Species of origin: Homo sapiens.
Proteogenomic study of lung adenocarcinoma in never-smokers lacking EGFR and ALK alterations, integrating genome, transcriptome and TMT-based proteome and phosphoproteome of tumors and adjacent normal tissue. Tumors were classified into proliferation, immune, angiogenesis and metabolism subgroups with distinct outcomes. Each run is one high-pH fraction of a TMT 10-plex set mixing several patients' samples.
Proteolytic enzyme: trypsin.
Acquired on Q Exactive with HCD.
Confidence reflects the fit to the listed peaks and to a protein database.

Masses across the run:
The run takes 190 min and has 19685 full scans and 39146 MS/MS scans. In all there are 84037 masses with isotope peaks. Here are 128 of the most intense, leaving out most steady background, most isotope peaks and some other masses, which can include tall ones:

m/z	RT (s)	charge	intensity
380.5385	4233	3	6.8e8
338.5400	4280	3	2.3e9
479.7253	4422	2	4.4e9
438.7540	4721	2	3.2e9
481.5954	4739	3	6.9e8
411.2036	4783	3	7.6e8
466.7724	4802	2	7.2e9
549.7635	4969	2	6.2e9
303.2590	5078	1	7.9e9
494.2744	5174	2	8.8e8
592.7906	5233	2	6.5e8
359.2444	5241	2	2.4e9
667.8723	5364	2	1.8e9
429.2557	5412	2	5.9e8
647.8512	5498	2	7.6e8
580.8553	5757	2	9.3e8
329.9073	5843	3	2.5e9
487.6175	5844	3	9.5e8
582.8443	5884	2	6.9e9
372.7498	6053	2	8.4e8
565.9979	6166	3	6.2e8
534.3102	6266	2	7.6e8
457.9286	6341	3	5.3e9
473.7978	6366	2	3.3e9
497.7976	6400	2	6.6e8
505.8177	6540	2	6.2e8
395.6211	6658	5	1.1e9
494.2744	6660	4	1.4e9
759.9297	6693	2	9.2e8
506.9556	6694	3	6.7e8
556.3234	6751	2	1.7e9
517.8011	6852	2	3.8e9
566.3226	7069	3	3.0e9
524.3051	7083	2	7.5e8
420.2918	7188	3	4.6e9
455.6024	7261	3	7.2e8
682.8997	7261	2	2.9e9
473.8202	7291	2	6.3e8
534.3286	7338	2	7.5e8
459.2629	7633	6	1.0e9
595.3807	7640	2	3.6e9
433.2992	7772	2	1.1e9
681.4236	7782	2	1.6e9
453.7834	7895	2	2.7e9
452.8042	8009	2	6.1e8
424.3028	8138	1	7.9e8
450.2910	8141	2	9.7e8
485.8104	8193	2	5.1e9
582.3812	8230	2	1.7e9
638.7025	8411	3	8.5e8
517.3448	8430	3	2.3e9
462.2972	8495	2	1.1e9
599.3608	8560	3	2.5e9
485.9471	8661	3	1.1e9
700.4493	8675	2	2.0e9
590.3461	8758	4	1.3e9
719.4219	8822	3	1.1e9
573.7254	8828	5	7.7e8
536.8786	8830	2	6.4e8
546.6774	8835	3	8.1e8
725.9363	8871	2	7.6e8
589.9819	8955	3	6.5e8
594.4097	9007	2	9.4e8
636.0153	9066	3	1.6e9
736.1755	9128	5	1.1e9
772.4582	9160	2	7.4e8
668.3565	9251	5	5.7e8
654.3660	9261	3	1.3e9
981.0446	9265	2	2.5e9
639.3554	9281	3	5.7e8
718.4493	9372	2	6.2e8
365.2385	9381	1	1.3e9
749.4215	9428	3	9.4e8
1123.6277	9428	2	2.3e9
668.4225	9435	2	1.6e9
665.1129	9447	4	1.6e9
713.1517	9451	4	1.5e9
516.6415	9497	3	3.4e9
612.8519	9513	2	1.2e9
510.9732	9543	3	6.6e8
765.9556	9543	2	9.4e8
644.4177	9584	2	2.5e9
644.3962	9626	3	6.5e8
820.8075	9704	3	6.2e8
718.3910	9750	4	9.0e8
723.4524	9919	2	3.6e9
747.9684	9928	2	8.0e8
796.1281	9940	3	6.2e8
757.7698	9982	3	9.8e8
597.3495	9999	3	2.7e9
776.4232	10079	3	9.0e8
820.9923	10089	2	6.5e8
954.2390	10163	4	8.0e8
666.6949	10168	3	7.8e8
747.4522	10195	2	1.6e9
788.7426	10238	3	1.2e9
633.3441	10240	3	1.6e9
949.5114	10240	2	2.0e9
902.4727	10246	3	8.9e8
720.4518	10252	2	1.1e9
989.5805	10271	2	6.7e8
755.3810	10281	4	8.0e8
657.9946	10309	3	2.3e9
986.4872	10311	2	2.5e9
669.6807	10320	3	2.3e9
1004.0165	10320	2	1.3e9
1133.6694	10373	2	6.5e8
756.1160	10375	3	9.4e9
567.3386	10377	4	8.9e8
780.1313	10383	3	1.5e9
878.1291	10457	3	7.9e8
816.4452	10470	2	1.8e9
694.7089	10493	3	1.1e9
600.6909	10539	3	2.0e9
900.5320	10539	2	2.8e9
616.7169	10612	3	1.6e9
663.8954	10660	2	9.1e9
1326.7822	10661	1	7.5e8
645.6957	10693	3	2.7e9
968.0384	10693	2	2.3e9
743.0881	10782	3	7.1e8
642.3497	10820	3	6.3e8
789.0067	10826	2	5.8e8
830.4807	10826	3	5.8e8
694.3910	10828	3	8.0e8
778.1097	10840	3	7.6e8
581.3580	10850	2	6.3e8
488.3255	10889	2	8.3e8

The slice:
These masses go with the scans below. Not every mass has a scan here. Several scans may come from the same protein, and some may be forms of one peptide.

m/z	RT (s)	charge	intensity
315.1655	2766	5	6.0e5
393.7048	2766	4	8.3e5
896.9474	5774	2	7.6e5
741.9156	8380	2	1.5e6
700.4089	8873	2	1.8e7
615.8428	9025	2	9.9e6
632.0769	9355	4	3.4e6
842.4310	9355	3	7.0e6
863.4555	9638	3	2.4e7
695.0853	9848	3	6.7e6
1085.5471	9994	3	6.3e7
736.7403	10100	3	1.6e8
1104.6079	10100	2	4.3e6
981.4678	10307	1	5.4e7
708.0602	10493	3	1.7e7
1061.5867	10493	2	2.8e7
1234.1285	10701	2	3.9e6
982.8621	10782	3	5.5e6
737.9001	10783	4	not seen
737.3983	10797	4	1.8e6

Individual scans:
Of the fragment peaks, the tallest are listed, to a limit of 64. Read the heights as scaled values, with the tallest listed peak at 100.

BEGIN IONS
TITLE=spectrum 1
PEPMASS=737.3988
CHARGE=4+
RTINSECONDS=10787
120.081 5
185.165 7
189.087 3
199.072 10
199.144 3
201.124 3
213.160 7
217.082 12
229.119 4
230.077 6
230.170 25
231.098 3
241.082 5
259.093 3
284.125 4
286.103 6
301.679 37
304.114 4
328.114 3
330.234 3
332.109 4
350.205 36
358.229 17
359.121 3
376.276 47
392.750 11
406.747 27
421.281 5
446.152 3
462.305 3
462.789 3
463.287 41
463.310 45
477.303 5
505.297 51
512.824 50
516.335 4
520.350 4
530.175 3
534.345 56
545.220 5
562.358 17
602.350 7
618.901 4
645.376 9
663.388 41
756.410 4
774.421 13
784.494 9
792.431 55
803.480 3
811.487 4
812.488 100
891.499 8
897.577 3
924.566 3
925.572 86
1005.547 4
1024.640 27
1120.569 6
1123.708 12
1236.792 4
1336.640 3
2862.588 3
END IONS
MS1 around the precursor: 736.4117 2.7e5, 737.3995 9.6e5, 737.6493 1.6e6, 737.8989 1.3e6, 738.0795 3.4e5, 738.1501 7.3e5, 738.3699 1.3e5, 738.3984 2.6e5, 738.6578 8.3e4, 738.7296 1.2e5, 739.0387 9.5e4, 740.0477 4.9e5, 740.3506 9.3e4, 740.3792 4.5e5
Interpreted peaks: 376.276 -> y1+ +K(tmt) | 463.310 -> y2+ +S | 534.345 -> y3+ +A | 663.388 -> y4+ +E | 792.431 -> y5+ +E | 891.499 -> y6+ +V | 1005.547 -> y7+ +N | 1120.569 -> y8+ +D | 1336.640 -> y10+ +SE | 358.229 -> b1+ +(tmt)-Q | 505.297 -> b2+ +F | 602.350 -> b3+ +P | 812.488 -> b5+ +PI | 925.572 -> b6+ +L | 1024.640 -> b7+ +V | 1123.708 -> b8+ +V | 1236.792 -> b9+ +L | 516.335 -> y3-H2O+ | 645.376 -> y4-H2O+ | 774.421 -> y5-H2O+ | 330.234 -> a1+ | 477.303 -> a2+ | 784.494 -> a5+ | 897.577 -> a6+ | 185.165 -> int(LV-CO) | 189.087 -> int(SE-CO) | 199.072 -> int(SE-H2O) | 199.144 -> int(VV) | 201.124 -> int(VE-CO) | 213.160 -> int(LV) | 217.082 -> int(SE) | 229.119 -> int(VE) | 230.077 -> int(DN) | 231.098 -> int(EE-CO) | 241.082 -> int(EE-H2O) | 259.093 -> int(EE) | 286.103 -> int(SSE-H2O) | 304.114 -> int(SSE) | 332.109 -> int(SED) | 359.121 -> int(EDN) | 421.281 -> int(PPIL) | 446.152 -> int(SEDN) | 520.350 -> int(PPILV) | 120.081 -> imm F | 230.170 -> cleaved tag
Suggested sequence: (tmt)-QFPPILVVLASSESEDNVEEASK(tmt) - 0.99
Source protein: Collagen alpha-6(VI) chain (COL6A6, A6NMZ7)

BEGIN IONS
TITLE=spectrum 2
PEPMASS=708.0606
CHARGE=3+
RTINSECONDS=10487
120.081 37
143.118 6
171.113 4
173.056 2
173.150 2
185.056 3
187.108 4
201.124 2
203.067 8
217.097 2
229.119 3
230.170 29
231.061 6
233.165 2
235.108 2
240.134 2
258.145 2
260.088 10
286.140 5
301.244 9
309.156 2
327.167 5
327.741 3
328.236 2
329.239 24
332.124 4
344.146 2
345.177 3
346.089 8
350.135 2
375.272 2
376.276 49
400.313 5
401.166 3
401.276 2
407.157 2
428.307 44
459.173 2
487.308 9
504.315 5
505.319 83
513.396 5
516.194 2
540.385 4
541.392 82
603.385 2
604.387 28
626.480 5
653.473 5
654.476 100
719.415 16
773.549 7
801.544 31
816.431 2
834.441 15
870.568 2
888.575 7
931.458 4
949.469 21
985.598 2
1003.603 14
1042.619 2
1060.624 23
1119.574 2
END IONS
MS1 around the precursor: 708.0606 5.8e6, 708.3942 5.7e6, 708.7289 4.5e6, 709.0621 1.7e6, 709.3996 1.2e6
Interpreted peaks: 376.276 -> y1+ +K(tmt) | 505.319 -> y2+ +E | 604.387 -> y3+ +V | 719.415 -> y4+ +D | 834.441 -> y5+ +D | 949.469 -> y6+ +D | 1119.574 -> y8+ +GL | 329.239 -> b1+ +(tmt)-V | 428.307 -> b2+ +V | 541.392 -> b3+ +L | 654.476 -> b4+ +L | 801.544 -> b5+ +F | 888.575 -> b6+ +S | 1003.603 -> b7+ +D | 1060.624 -> b8+ +G | 487.308 -> y2-H2O+ | 816.431 -> y5-H2O+ | 931.458 -> y6-H2O+ | 870.568 -> b6-H2O+ | 985.598 -> b7-H2O+ | 1042.619 -> b8-H2O+ | 301.244 -> a1+ | 400.313 -> a2+ | 513.396 -> a3+ | 626.480 -> a4+ | 773.549 -> a5+ | 143.118 -> int(GL-CO) | 171.113 -> int(GL) | 173.056 -> int(DG) | 185.056 -> int(SD-H2O) | 201.124 -> int(LD-CO) | 203.067 -> int(SD) | 217.097 -> int(FS-H2O) | 229.119 -> int(LD) | 231.061 -> int(DD) | 235.108 -> int(FS) | 260.088 -> int(SDG) | 286.140 -> int(DGL) | 332.124 -> int(FSD-H2O) | 344.146 -> int(LDD) | 346.089 -> int(DDD) | 350.135 -> int(FSD) | 401.166 -> int(DGLD) | 407.157 -> int(FSDG) | 459.173 -> int(LDDD) | 120.081 -> imm F | 230.170 -> cleaved tag
Suggested sequence: (tmt)-VVLLFSDGLDDDVEK(tmt) - 0.99
Source protein: Collagen alpha-6(VI) chain (COL6A6, A6NMZ7)

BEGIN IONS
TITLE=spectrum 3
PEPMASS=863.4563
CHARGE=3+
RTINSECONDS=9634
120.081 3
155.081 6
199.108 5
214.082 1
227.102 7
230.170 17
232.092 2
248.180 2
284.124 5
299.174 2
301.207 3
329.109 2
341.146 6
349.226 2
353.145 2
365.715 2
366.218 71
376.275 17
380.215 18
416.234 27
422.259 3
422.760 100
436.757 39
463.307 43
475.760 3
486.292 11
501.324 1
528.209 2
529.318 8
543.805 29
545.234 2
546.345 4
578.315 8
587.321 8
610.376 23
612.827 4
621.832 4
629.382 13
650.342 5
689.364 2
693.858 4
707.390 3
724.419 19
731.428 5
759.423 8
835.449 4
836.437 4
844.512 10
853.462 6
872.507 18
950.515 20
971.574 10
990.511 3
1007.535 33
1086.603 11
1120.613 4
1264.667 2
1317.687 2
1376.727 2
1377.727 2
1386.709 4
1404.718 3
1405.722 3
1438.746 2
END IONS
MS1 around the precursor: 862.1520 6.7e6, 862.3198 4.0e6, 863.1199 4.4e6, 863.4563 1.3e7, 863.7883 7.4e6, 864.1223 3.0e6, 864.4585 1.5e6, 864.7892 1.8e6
Interpreted peaks: 376.275 -> y1+ +K(tmt) | 463.307 -> y2+ +S | 610.376 -> y3+ +F | 724.419 -> y4+ +N | 853.462 -> y5+ +E | 950.515 -> y6+ +P | 475.760 -> y6++ | 1007.535 -> y7+ +G | 1120.613 -> y8+ +I | 1264.667 -> y10+ +GS | 1438.746 -> y12+ +SS | 301.207 -> b1+ +(tmt)-A | 416.234 -> b2+ +D | 529.318 -> b3+ +I | 707.390 -> y4-NH3+ | 835.449 -> y5-H2O+ | 836.437 -> y5-NH3+ | 990.511 -> y7-NH3+ | 759.423 -> b5-CH4SO+ | 872.507 -> b6-CH4SO+ | 971.574 -> b7-CH4SO+ | 1086.603 -> b8-CH4SO+ | 1317.687 -> b11-CH4SO+ | 1404.718 -> b12-CH4SO+ | 501.324 -> a3+ | 214.082 -> int(SSG-H2O) | 232.092 -> int(SSG) | 284.124 -> int(GPE) | 341.146 -> int(PEN) | 120.081 -> imm F | 230.170 -> cleaved tag | 1405.722 -> b12-CH4SO+ 13C
Suggested sequence: (tmt)-ADIM(ox)FLVDSSGSIGPENFSK(tmt) - 0.90
Source protein: Collagen alpha-6(VI) chain (COL6A6, A6NMZ7)

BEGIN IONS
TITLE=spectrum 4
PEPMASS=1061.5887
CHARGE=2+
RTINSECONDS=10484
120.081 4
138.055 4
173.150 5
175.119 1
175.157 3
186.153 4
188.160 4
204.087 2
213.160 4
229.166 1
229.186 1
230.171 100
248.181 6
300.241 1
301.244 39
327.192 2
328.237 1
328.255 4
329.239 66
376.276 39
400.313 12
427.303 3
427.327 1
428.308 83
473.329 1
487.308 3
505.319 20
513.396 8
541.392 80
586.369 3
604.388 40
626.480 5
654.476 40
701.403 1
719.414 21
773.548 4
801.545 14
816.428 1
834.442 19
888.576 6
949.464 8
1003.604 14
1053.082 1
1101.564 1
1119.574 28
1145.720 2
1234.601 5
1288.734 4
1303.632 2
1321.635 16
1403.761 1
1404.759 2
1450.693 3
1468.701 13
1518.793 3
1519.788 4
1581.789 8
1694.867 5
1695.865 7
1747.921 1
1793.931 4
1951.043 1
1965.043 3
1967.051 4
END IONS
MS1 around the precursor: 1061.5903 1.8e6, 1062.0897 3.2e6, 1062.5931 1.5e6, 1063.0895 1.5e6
Same neutral mass as scan 2, in a different charge state and at about the same time. Shared peaks include that scan's b7+, y1+, y2+, y3+, y4+, y5+, y6+ and y8+.
Interpreted peaks: 376.276 -> y1+ +K(tmt) | 505.319 -> y2+ +E | 604.388 -> y3+ +V | 719.414 -> y4+ +D | 834.442 -> y5+ +D | 949.464 -> y6+ +D | 1119.574 -> y8+ +GL | 1234.601 -> y9+ +D | 1321.635 -> y10+ +S | 1468.701 -> y11+ +F | 1581.789 -> y12+ +L | 1694.867 -> y13+ +L | 1793.931 -> y14+ +V | 329.239 -> b1+ +(tmt)-V | 428.308 -> b2+ +V | 541.392 -> b3+ +L | 654.476 -> b4+ +L | 801.545 -> b5+ +F | 888.576 -> b6+ +S | 1003.604 -> b7+ +D | 1288.734 -> b10+ +GLD | 1403.761 -> b11+ +D | 1518.793 -> b12+ +D | 487.308 -> y2-H2O+ | 701.403 -> y4-H2O+ | 816.428 -> y5-H2O+ | 1101.564 -> y8-H2O+ | 1303.632 -> y10-H2O+ | 1450.693 -> y11-H2O+ | 301.244 -> a1+ | 400.313 -> a2+ | 513.396 -> a3+ | 626.480 -> a4+ | 773.548 -> a5+ | 1053.082 -> precursor-NH3++ | 213.160 -> int(VL) | 120.081 -> imm F | 230.171 -> cleaved tag | 1404.759 -> b11+ 13C | 1519.788 -> b12+ 13C | 1695.865 -> y13+ 13C
Suggested sequence: (tmt)-VVLLFSDGLDDDVEK(tmt) - 0.99
Source protein: Collagen alpha-6(VI) chain (COL6A6, A6NMZ7)

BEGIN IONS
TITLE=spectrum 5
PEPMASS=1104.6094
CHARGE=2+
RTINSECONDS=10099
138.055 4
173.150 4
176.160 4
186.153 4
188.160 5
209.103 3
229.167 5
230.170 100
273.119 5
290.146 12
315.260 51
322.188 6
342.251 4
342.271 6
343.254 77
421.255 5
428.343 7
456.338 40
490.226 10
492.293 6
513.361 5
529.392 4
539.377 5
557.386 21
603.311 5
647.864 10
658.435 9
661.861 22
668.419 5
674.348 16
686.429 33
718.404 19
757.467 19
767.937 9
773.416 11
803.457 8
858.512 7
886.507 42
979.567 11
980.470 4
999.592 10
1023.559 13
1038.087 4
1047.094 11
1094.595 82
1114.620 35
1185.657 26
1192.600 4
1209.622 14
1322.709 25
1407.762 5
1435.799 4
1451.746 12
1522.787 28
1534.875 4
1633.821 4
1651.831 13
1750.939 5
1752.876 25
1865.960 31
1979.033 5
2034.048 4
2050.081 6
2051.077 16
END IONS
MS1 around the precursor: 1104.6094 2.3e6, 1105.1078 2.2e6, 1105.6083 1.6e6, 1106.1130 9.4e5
Interpreted peaks: 290.146 -> y2+ +RD | 490.226 -> y4+ +AE | 603.311 -> y5+ +L | 674.348 -> y6+ +A | 773.416 -> y7+ +V | 1023.559 -> y9+ +HL | 1094.595 -> y10+ +A | 1209.622 -> y11+ +D | 1451.746 -> y13+ +EI | 1522.787 -> y14+ +A | 1651.831 -> y15+ +E | 1752.876 -> y16+ +T | 1865.960 -> y17+ +L | 343.254 -> b1+ +(tmt)-I | 456.338 -> b2+ +L | 557.386 -> b3+ +T | 686.429 -> b4+ +E | 757.467 -> b5+ +A | 886.507 -> b6+ +E | 999.592 -> b7+ +I | 1114.620 -> b8+ +D | 1185.657 -> b9+ +A | 1322.709 -> b10+ +H | 661.861 -> b10++ | 1435.799 -> b11+ +L | 718.404 -> b11++ | 1534.875 -> b12+ +V | 767.937 -> b12++ | 803.457 -> b13++ +A | 1038.087 -> b17++ | 273.119 -> y2-NH3+ | 1192.600 -> y11-NH3+ | 1633.821 -> y15-H2O+ | 539.377 -> b3-H2O+ | 668.419 -> b4-H2O+ | 315.260 -> a1+ | 428.343 -> a2+ | 529.392 -> a3+ | 658.435 -> a4+ | 858.512 -> a6+ | 209.103 -> int(AH) | 322.188 -> int(AHL) | 421.255 -> int(AHLV) | 230.170 -> cleaved tag
Suggested sequence: (tmt)-ILTEAEIDAHLVALAERD - 0.99
Source protein: Proteasome subunit alpha type-6 (PSMA6, P60900)

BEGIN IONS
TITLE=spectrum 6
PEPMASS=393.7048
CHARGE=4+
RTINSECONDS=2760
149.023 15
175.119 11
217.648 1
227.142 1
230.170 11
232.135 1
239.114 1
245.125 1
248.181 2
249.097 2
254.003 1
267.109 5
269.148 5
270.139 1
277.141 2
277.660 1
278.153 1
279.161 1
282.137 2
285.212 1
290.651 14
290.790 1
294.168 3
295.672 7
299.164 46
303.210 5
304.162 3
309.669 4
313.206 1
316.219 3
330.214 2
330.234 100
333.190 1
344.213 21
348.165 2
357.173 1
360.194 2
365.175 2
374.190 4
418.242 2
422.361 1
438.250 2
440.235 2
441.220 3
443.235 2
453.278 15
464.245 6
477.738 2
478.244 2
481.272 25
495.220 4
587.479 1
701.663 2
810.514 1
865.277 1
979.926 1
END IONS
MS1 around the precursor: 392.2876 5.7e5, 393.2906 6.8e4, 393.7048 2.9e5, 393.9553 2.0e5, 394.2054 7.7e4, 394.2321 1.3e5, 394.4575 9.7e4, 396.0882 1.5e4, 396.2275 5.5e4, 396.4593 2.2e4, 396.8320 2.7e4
Interpreted peaks: 175.119 -> y1+ +R | 304.162 -> y2+ +E | 299.164 -> y4++ +HR | 477.738 -> y7++ +ELD | 344.213 -> b1+ +(tmt)-N | 481.272 -> b2+ +H | 309.669 -> b3++ +H | 374.190 -> b4++ +E | 443.235 -> y3-NH3+ | 290.651 -> y4-NH3++ | 348.165 -> y5-NH3++ | 464.245 -> b2-NH3+ | 232.135 -> b2-H2O++ | 316.219 -> a1+ | 453.278 -> a2+ | 239.114 -> int(HE-CO) | 249.097 -> int(HE-H2O) | 267.109 -> int(HE) | 294.168 -> int(HR) | 495.220 -> int(HELD) | 230.170 -> cleaved tag | 478.244 -> y7++ 13C
Suggested sequence: (tmt)-NHHELDHRER - 0.99
Source protein: Transducin-like enhancer protein 3 (TLE3, Q04726)

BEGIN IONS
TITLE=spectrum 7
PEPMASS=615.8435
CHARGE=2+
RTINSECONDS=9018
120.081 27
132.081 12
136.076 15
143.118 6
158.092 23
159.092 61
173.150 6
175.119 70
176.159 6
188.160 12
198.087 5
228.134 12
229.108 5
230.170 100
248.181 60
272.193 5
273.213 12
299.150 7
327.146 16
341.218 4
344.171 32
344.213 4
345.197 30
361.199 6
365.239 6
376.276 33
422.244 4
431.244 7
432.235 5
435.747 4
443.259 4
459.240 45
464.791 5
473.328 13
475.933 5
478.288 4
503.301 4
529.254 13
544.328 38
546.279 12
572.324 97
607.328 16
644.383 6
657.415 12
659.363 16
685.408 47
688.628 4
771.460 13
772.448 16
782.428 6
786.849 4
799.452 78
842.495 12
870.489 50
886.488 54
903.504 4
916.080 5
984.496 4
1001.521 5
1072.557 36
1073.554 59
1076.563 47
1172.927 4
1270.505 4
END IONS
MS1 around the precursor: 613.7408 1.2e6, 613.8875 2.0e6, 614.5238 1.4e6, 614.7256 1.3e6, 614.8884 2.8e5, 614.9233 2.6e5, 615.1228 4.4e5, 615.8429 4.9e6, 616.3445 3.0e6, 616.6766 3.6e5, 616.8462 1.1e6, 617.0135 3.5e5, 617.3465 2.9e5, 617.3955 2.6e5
Interpreted peaks: 175.119 -> y1+ +R | 361.199 -> y2+ +W | 432.235 -> y3+ +A | 546.279 -> y4+ +N | 659.363 -> y5+ +L | 772.448 -> y6+ +L | 886.488 -> y7+ +N | 345.197 -> b1+ +(tmt)-D | 459.240 -> b2+ +N | 572.324 -> b3+ +L | 685.408 -> b4+ +L | 799.452 -> b5+ +N | 870.489 -> b6+ +A | 158.092 -> y1-NH3+ | 344.171 -> y2-NH3+ | 529.254 -> y4-NH3+ | 782.428 -> b5-NH3+ | 431.244 -> a2+ | 544.328 -> a3+ | 657.415 -> a4+ | 771.460 -> a5+ | 842.495 -> a6+ | 607.328 -> precursor-NH3++ | 228.134 -> int(NL) | 341.218 -> int(NLL) | 159.092 -> imm W | 230.170 -> cleaved tag
Suggested sequence: (tmt)-DNLLNAWR - 0.99
Source protein: Transducin-like enhancer protein 3 (TLE3, Q04726) (or a close relative)

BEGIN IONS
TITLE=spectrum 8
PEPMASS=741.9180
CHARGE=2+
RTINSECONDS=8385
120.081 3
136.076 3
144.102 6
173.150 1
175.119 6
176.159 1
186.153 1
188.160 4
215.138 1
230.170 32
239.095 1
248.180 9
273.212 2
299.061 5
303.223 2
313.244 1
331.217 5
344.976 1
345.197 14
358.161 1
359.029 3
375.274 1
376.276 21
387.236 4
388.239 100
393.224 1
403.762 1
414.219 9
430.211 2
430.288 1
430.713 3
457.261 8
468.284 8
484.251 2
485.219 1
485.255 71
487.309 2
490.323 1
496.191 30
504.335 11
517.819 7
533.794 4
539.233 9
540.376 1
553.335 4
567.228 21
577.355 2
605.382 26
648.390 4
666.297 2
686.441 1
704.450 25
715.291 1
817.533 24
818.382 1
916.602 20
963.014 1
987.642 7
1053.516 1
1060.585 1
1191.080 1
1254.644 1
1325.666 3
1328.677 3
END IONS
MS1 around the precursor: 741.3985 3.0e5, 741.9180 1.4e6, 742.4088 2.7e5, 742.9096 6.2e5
Interpreted peaks: 376.276 -> y1+ +K(tmt) | 504.335 -> y2+ +Q | 605.382 -> y3+ +T | 704.450 -> y4+ +V | 817.533 -> y5+ +I | 916.602 -> y6+ +V | 987.642 -> y7+ +A | 345.197 -> b1+ +(tmt)-D | 496.191 -> b2+ +C(triox) | 567.228 -> b3+ +A | 666.297 -> b4+ +V | 487.309 -> y2-NH3+ | 686.441 -> y4-H2O+ | 539.233 -> a3+ | 230.170 -> cleaved tag
Suggested sequence: (tmt)-DC(triox)AVIVTQK(tmt) - 0.90
Source protein: Proteasome subunit alpha type-6 (PSMA6, P60900)

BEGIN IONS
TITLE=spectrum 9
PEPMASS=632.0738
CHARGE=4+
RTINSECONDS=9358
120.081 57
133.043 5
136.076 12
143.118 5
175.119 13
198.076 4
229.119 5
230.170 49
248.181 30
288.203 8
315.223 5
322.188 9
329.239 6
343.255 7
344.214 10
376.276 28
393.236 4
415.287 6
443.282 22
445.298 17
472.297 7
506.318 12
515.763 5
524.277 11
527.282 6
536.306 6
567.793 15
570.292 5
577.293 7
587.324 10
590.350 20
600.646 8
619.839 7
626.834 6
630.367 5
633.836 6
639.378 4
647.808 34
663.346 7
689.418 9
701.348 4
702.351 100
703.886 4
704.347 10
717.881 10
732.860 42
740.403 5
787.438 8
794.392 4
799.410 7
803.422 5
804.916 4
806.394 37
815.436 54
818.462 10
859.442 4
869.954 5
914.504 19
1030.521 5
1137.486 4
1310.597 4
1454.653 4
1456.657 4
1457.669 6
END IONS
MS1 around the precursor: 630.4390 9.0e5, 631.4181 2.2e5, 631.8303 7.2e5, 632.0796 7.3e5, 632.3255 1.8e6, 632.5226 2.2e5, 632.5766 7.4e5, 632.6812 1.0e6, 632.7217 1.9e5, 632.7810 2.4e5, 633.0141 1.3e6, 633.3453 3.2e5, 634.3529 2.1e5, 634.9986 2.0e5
Interpreted peaks: 376.276 -> y1+ +K(tmt) | 536.306 -> y2+ +C(cam) | 794.392 -> y4+ +EE | 524.277 -> y6++ +PR | 567.793 -> y7++ +S | 647.808 -> y8++ +C(cam) | 704.347 -> y9++ +I | 732.860 -> y10++ +G | 806.394 -> y11++ +F | 343.255 -> b1+ +(tmt)-I | 472.297 -> b2+ +E | 587.324 -> b3+ +D | 702.351 -> b4+ +D | 815.436 -> b5+ +L | 914.504 -> b6+ +V | 1030.521 -> y6-NH3+ | 515.763 -> y6-NH3++ | 787.438 -> a5+ | 229.119 -> int(DL) | 120.081 -> imm F | 133.043 -> imm C(cam) | 230.170 -> cleaved tag
Suggested sequence: (tmt)-IEDDLVFGIC(cam)SPREEC(cam)K(tmt) - 0.99
Source protein: Collagen alpha-6(VI) chain (COL6A6, A6NMZ7)

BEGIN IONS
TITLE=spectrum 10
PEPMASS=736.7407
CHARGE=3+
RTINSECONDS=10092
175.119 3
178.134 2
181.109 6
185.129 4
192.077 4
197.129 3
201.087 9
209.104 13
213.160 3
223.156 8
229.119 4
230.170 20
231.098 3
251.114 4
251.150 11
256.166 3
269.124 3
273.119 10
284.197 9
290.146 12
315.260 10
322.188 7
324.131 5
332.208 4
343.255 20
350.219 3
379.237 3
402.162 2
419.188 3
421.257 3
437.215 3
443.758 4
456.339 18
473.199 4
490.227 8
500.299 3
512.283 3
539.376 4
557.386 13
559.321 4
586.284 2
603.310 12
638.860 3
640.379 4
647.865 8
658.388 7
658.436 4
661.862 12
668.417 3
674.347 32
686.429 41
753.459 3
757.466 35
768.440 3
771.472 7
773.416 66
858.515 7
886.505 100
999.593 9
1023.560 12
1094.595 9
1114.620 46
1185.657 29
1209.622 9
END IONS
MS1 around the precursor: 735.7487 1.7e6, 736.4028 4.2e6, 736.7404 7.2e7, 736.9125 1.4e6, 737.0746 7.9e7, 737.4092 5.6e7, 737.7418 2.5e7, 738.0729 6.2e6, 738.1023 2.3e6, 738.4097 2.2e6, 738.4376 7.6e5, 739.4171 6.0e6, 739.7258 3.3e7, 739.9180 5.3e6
The same neutral mass as scan 5, in a different charge state and at about the same time. Recurring here: that scan's y2+, y4+, y5+, y6+, y7+, y9+, y10+ and y11+.
Interpreted peaks: 290.146 -> y2+ +RD | 419.188 -> y3+ +E | 490.227 -> y4+ +A | 603.310 -> y5+ +L | 674.347 -> y6+ +A | 773.416 -> y7+ +V | 443.758 -> y8++ +L | 1023.560 -> y9+ +H | 512.283 -> y9++ | 1094.595 -> y10+ +A | 1209.622 -> y11+ +D | 343.255 -> b1+ +(tmt)-I | 456.339 -> b2+ +L | 557.386 -> b3+ +T | 686.429 -> b4+ +E | 757.466 -> b5+ +A | 886.505 -> b6+ +E | 999.593 -> b7+ +I | 1114.620 -> b8+ +D | 1185.657 -> b9+ +A | 661.862 -> b10++ +H | 273.119 -> y2-NH3+ | 402.162 -> y3-NH3+ | 473.199 -> y4-NH3+ | 586.284 -> y5-NH3+ | 539.376 -> b3-H2O+ | 668.417 -> b4-H2O+ | 315.260 -> a1+ | 658.436 -> a4+ | 858.515 -> a6+ | 181.109 -> int(AH-CO) | 185.129 -> int(AL) | 201.087 -> int(EA) | 209.104 -> int(AH) | 213.160 -> int(LV) | 223.156 -> int(HL-CO) | 229.119 -> int(ID) | 231.098 -> int(TE) | 251.150 -> int(HL) | 256.166 -> int(ALA) | 284.197 -> int(LVA) | 322.188 -> int(AHL) | 324.131 -> int(DAH) | 350.219 -> int(HLV) | 421.257 -> int(AHLV) | 437.215 -> int(IDAH) | 230.170 -> cleaved tag
Suggested sequence: (tmt)-ILTEAEIDAHLVALAERD - 0.99
Source protein: Proteasome subunit alpha type-6 (PSMA6, P60900)

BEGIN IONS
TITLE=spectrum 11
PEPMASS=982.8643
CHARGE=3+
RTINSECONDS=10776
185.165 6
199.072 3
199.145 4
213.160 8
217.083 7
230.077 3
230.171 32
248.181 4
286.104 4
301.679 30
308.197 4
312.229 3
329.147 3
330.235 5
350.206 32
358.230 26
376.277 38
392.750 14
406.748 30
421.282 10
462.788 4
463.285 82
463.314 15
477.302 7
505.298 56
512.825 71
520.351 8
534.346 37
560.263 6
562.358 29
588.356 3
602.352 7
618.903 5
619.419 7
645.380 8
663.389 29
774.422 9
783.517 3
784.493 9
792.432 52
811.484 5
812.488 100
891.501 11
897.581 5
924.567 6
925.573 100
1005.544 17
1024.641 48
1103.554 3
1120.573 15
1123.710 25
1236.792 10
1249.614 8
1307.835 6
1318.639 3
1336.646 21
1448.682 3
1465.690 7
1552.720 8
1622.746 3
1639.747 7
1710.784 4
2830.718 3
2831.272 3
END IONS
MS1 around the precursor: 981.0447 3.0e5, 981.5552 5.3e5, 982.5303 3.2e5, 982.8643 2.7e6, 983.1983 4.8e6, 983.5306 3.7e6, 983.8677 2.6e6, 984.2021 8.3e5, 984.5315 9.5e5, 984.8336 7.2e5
Same neutral mass as scan 1, at another charge and at about the same time. Recurring here: that scan's y1+, y3+, y4+, y5+, y6+, y7+, y8+ and y10+.
Interpreted peaks: 376.277 -> y1+ +K(tmt) | 534.346 -> y3+ +AS | 663.389 -> y4+ +E | 792.432 -> y5+ +E | 891.501 -> y6+ +V | 1005.544 -> y7+ +N | 1120.573 -> y8+ +D | 1249.614 -> y9+ +E | 1336.646 -> y10+ +S | 1465.690 -> y11+ +E | 1552.720 -> y12+ +S | 1639.747 -> y13+ +S | 1710.784 -> y14+ +A | 358.230 -> b1+ +(tmt)-Q | 505.298 -> b2+ +F | 602.352 -> b3+ +P | 812.488 -> b5+ +PI | 925.573 -> b6+ +L | 1024.641 -> b7+ +V | 1123.710 -> b8+ +V | 1236.792 -> b9+ +L | 1307.835 -> b10+ +A | 645.380 -> y4-H2O+ | 774.422 -> y5-H2O+ | 1103.554 -> y8-NH3+ | 1318.639 -> y10-H2O+ | 330.235 -> a1+ | 477.302 -> a2+ | 784.493 -> a5+ | 897.581 -> a6+ | 185.165 -> int(LV-CO) | 199.072 -> int(SE-H2O) | 199.145 -> int(VV) | 213.160 -> int(LV) | 217.083 -> int(SE) | 230.077 -> int(DN) | 308.197 -> int(PPI) | 312.229 -> int(LVV) | 329.147 -> int(DNV) | 421.282 -> int(PPIL) | 520.351 -> int(PPILV) | 619.419 -> int(PPILVV) | 230.171 -> cleaved tag
Suggested sequence: (tmt)-QFPPILVVLASSESEDNVEEASK(tmt) - 0.99
Source protein: Collagen alpha-6(VI) chain (COL6A6, A6NMZ7)

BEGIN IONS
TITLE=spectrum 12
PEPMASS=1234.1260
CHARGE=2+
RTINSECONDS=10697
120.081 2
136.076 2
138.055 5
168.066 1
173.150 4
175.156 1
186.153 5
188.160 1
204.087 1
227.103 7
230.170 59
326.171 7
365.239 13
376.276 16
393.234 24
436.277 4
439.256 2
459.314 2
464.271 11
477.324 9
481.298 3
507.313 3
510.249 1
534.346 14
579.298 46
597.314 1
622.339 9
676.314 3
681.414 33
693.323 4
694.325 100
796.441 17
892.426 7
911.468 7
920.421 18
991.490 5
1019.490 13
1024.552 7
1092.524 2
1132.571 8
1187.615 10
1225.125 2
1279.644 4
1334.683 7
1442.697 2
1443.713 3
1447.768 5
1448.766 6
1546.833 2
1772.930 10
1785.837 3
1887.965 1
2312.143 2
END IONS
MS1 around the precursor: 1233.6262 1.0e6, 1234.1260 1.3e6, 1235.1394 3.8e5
Interpreted peaks: 376.276 -> y1+ +K(tmt) | 477.324 -> y2+ +T | 534.346 -> y3+ +G | 681.414 -> y4+ +F | 796.441 -> y5+ +D | 911.468 -> y6+ +D | 1024.552 -> y7+ +L | 1187.615 -> y8+ +Y | 1334.683 -> y9+ +F | 1447.768 -> y10+ +L | 1546.833 -> y11+ +V | 1772.930 -> y13+ +PE | 1887.965 -> y14+ +D | 393.234 -> b1+ +(tmt)-Y | 464.271 -> b2+ +A | 579.298 -> b3+ +D | 694.325 -> b4+ +D | 920.421 -> b6+ +PE | 1019.490 -> b7+ +V | 1132.571 -> b8+ +L | 1279.644 -> b9+ +F | 1442.697 -> b10+ +Y | 1785.837 -> b13+ +LDD | 459.314 -> y2-H2O+ | 676.314 -> b4-H2O+ | 365.239 -> a1+ | 436.277 -> a2+ | 892.426 -> a6+ | 991.490 -> a7+ | 1225.125 -> precursor-NH3++ | 227.103 -> int(PE) | 326.171 -> int(PEV) | 439.256 -> int(PEVL) | 120.081 -> imm F | 136.076 -> imm Y | 230.170 -> cleaved tag | 1448.766 -> y10+ 13C
Suggested sequence: (tmt)-YADDPEVLFYLDDFGTK(tmt) as its M+1 isotope - 0.99
Source protein: Collagen alpha-6(VI) chain (COL6A6, A6NMZ7)

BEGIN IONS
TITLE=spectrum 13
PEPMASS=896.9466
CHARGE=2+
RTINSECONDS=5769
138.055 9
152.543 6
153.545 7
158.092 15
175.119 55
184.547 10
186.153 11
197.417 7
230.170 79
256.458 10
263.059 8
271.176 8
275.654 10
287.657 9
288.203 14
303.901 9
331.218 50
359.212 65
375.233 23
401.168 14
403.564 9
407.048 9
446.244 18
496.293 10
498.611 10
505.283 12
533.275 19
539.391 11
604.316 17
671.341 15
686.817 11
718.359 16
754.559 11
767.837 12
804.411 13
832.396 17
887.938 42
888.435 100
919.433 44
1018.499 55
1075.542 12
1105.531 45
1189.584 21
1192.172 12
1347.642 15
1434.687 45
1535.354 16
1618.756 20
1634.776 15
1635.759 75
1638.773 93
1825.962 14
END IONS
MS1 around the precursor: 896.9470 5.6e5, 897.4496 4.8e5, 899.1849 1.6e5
Interpreted peaks: 175.119 -> y1+ +R | 288.203 -> y2+ +L | 375.233 -> y3+ +S | 1075.542 -> y10+ | 1189.584 -> y11+ +N | 1347.642 -> y13+ +SA | 1434.687 -> y14+ +S | 359.212 -> b1+ +(tmt)-E | 446.244 -> b2+ +S | 533.275 -> b3+ +S | 604.316 -> b4+ +A | 718.359 -> b5+ +N | 832.396 -> b6+ +N | 919.433 -> b7+ +S | 1018.499 -> b8+ +V | 1105.531 -> b9+ +S | 1618.756 -> b14+ | 158.092 -> y1-NH3+ | 271.176 -> y2-NH3+ | 671.341 -> y6-NH3+ | 331.218 -> a1+ | 505.283 -> a3+ | 887.938 -> precursor-H2O++ | 888.435 -> precursor-NH3++ | 401.168 -> int(SPSE) | 230.170 -> cleaved tag
Suggested sequence: (tmt)-ESSANNSVSPSESLR - 0.99
Source protein: Transducin-like enhancer protein 3 (TLE3, Q04726)

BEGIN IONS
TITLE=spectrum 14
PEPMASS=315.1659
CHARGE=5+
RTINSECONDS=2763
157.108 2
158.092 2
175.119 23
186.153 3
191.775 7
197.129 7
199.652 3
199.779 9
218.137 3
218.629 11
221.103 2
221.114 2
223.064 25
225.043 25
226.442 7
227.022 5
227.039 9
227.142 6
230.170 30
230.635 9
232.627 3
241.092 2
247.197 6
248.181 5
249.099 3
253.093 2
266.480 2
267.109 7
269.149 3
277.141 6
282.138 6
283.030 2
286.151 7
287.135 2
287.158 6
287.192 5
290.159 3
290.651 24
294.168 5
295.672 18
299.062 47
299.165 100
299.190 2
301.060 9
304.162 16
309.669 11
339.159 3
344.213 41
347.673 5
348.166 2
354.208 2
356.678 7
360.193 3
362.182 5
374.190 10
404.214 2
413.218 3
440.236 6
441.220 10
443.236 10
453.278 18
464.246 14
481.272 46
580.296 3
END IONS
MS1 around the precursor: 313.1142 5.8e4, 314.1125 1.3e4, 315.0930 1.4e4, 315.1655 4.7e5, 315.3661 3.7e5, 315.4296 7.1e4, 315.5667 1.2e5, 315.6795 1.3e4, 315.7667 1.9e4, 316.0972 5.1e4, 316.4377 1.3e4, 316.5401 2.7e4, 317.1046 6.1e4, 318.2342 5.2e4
Same neutral mass as scan 6, in a different charge state and at about the same time. The peaks in common include scan 6's b1+, b2+, b3++, b4++, y1+, y2+ and y4++.
Interpreted peaks: 175.119 -> y1+ +R | 304.162 -> y2+ +E | 230.635 -> y3++ +R | 299.165 -> y4++ +H | 199.779 -> y4+++ | 356.678 -> y5++ +D | 413.218 -> y6++ +L | 344.213 -> b1+ +(tmt)-N | 481.272 -> b2+ +H | 309.669 -> b3++ +H | 374.190 -> b4++ +E | 157.108 -> y1-H2O+ | 158.092 -> y1-NH3+ | 286.151 -> y2-H2O+ | 287.135 -> y2-NH3+ | 443.236 -> y3-NH3+ | 580.296 -> y4-NH3+ | 290.159 -> y4-H2O++ | 290.651 -> y4-NH3++ | 347.673 -> y5-H2O++ | 348.166 -> y5-NH3++ | 404.214 -> y6-H2O++ | 464.246 -> b2-NH3+ | 232.627 -> b2-NH3++ | 453.278 -> a2+ | 249.099 -> int(HE-H2O) | 253.093 -> int(DH) | 267.109 -> int(HE) | 294.168 -> int(HR) | 230.170 -> cleaved tag
Suggested sequence: (tmt)-NHHELDHRER - 0.99
Source protein: Transducin-like enhancer protein 3 (TLE3, Q04726)

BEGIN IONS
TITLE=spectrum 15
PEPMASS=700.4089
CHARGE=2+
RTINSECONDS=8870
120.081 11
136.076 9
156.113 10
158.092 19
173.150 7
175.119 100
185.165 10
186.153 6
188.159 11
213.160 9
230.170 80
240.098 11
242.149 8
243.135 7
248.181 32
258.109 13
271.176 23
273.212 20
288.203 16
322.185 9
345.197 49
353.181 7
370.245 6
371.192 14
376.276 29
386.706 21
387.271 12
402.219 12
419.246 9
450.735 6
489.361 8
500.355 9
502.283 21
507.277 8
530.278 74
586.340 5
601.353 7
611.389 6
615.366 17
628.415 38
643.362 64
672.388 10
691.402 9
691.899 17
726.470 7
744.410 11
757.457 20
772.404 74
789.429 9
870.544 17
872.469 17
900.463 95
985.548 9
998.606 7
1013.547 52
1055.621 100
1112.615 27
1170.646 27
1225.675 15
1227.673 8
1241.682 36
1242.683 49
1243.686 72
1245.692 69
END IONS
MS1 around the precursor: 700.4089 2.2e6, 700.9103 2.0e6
Interpreted peaks: 175.119 -> y1+ +R | 288.203 -> y2+ +L | 387.271 -> y3+ +V | 500.355 -> y4+ +L | 628.415 -> y5+ +Q | 757.457 -> y6+ +E | 870.544 -> y7+ +I | 998.606 -> y8+ +Q | 1055.621 -> y9+ +G | 345.197 -> b1+ +(tmt)-D | 402.219 -> b2+ +G | 530.278 -> b3+ +Q | 643.362 -> b4+ +I | 772.404 -> b5+ +E | 900.463 -> b6+ +Q | 1013.547 -> b7+ +L | 1112.615 -> b8+ +V | 158.092 -> y1-NH3+ | 271.176 -> y2-NH3+ | 370.245 -> y3-NH3+ | 611.389 -> y5-NH3+ | 502.283 -> a3+ | 615.366 -> a4+ | 744.410 -> a5+ | 872.469 -> a6+ | 985.548 -> a7+ | 691.402 -> precursor-H2O++ | 691.899 -> precursor-NH3++ | 185.165 -> int(LV-CO) | 213.160 -> int(LV) | 240.098 -> int(EQ-H2O) | 242.149 -> int(QI) | 243.135 -> int(IE) | 258.109 -> int(EQ) | 353.181 -> int(QIE-H2O) | 371.192 -> int(QIE) | 230.170 -> cleaved tag
Suggested sequence: (tmt)-DGQIEQLVLR - 0.99
Source protein: Inactive rhomboid protein 2 (RHBDF2, Q6PJF5)

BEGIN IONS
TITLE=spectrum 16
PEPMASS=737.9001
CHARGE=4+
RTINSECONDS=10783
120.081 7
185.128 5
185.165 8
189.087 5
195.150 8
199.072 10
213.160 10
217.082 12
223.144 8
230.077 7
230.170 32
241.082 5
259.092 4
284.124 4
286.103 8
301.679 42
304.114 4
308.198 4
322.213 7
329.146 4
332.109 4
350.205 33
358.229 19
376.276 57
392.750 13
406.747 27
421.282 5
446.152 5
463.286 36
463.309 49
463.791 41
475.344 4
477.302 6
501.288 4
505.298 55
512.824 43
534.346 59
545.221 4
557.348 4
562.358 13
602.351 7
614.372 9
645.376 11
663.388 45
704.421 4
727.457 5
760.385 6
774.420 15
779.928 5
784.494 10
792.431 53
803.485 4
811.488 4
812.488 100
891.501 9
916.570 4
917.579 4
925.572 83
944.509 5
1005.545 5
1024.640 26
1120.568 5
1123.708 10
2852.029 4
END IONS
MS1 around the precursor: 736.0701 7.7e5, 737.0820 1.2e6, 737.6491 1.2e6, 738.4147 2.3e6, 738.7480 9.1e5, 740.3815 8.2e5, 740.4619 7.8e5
Interpreted peaks: 376.276 -> y1+ +K(tmt) | 463.309 -> y2+ +S | 534.346 -> y3+ +A | 663.388 -> y4+ +E | 792.431 -> y5+ +E | 891.501 -> y6+ +V | 1005.545 -> y7+ +N | 1120.568 -> y8+ +D | 358.229 -> b1+ +(tmt)-Q | 505.298 -> b2+ +F | 602.351 -> b3+ +P | 812.488 -> b5+ +PI | 925.572 -> b6+ +L | 1024.640 -> b7+ +V | 1123.708 -> b8+ +V | 645.376 -> y4-H2O+ | 774.420 -> y5-H2O+ | 477.302 -> a2+ | 784.494 -> a5+ | 185.128 -> int(LA) | 185.165 -> int(LV-CO) | 189.087 -> int(SE-CO) | 199.072 -> int(SE-H2O) | 213.160 -> int(LV) | 217.082 -> int(SE) | 230.077 -> int(DN) | 241.082 -> int(EE-H2O) | 259.092 -> int(EE) | 286.103 -> int(SSE-H2O) | 304.114 -> int(SSE) | 308.198 -> int(PPI) | 329.146 -> int(DNV) | 332.109 -> int(SED) | 421.282 -> int(PPIL) | 446.152 -> int(SEDN) | 120.081 -> imm F | 230.170 -> cleaved tag
Suggested sequence: (tmt)-QFPPILVVLASSESEDNVEEASK(tmt) as its M+2 isotope - 0.99
Source protein: Collagen alpha-6(VI) chain (COL6A6, A6NMZ7)

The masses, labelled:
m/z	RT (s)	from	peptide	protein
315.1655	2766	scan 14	(tmt)-NHHELDHRER	TLE3
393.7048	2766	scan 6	(tmt)-NHHELDHRER	TLE3
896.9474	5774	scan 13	(tmt)-ESSANNSVSPSESLR	TLE3
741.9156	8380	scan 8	(tmt)-DC(triox)AVIVTQK(tmt)	PSMA6
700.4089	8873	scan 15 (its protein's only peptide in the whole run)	(tmt)-DGQIEQLVLR	RHBDF2 (rests on one peptide)
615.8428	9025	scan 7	(tmt)-DNLLNAWR	TLE3 (or a close relative)
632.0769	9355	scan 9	(tmt)-IEDDLVFGIC(cam)SPREEC(cam)K(tmt)	COL6A6
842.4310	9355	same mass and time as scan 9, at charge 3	(tmt)-IEDDLVFGIC(cam)SPREEC(cam)K(tmt)	COL6A6
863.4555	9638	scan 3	(tmt)-ADIM(ox)FLVDSSGSIGPENFSK(tmt)	COL6A6
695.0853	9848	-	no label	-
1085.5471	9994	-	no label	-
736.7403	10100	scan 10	(tmt)-ILTEAEIDAHLVALAERD	PSMA6
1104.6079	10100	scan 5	(tmt)-ILTEAEIDAHLVALAERD	PSMA6
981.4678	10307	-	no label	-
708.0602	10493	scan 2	(tmt)-VVLLFSDGLDDDVEK(tmt)	COL6A6
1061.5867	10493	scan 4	(tmt)-VVLLFSDGLDDDVEK(tmt)	COL6A6
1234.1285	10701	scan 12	(tmt)-YADDPEVLFYLDDFGTK(tmt) as its M+1 isotope	COL6A6
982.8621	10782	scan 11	(tmt)-QFPPILVVLASSESEDNVEEASK(tmt)	COL6A6
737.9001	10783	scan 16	(tmt)-QFPPILVVLASSESEDNVEEASK(tmt) as its M+2 isotope	COL6A6
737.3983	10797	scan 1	(tmt)-QFPPILVVLASSESEDNVEEASK(tmt)	COL6A6

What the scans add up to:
- Scans 1, 2, 3, 4, 9, 11, 12 and 16: 5 peptides of Collagen alpha-6(VI) chain (COL6A6, A6NMZ7). These scans cover residues 130-152, 621-640, 787-803, 853-869 and 1298-1312 of its 2263 residues.
- Scans 5, 8 and 10: 2 peptides of Proteasome subunit alpha type-6 (PSMA6, P60900). These scans cover residues 46-54 and 229-246 of its 246 residues.
- Scans 6, 7, 13 and 14: 3 peptides of Transducin-like enhancer protein 3 (TLE3, Q04726). These scans cover residues 185-209 and 721-728 of its 772 residues. 1 of the peptides could also come from a close relative.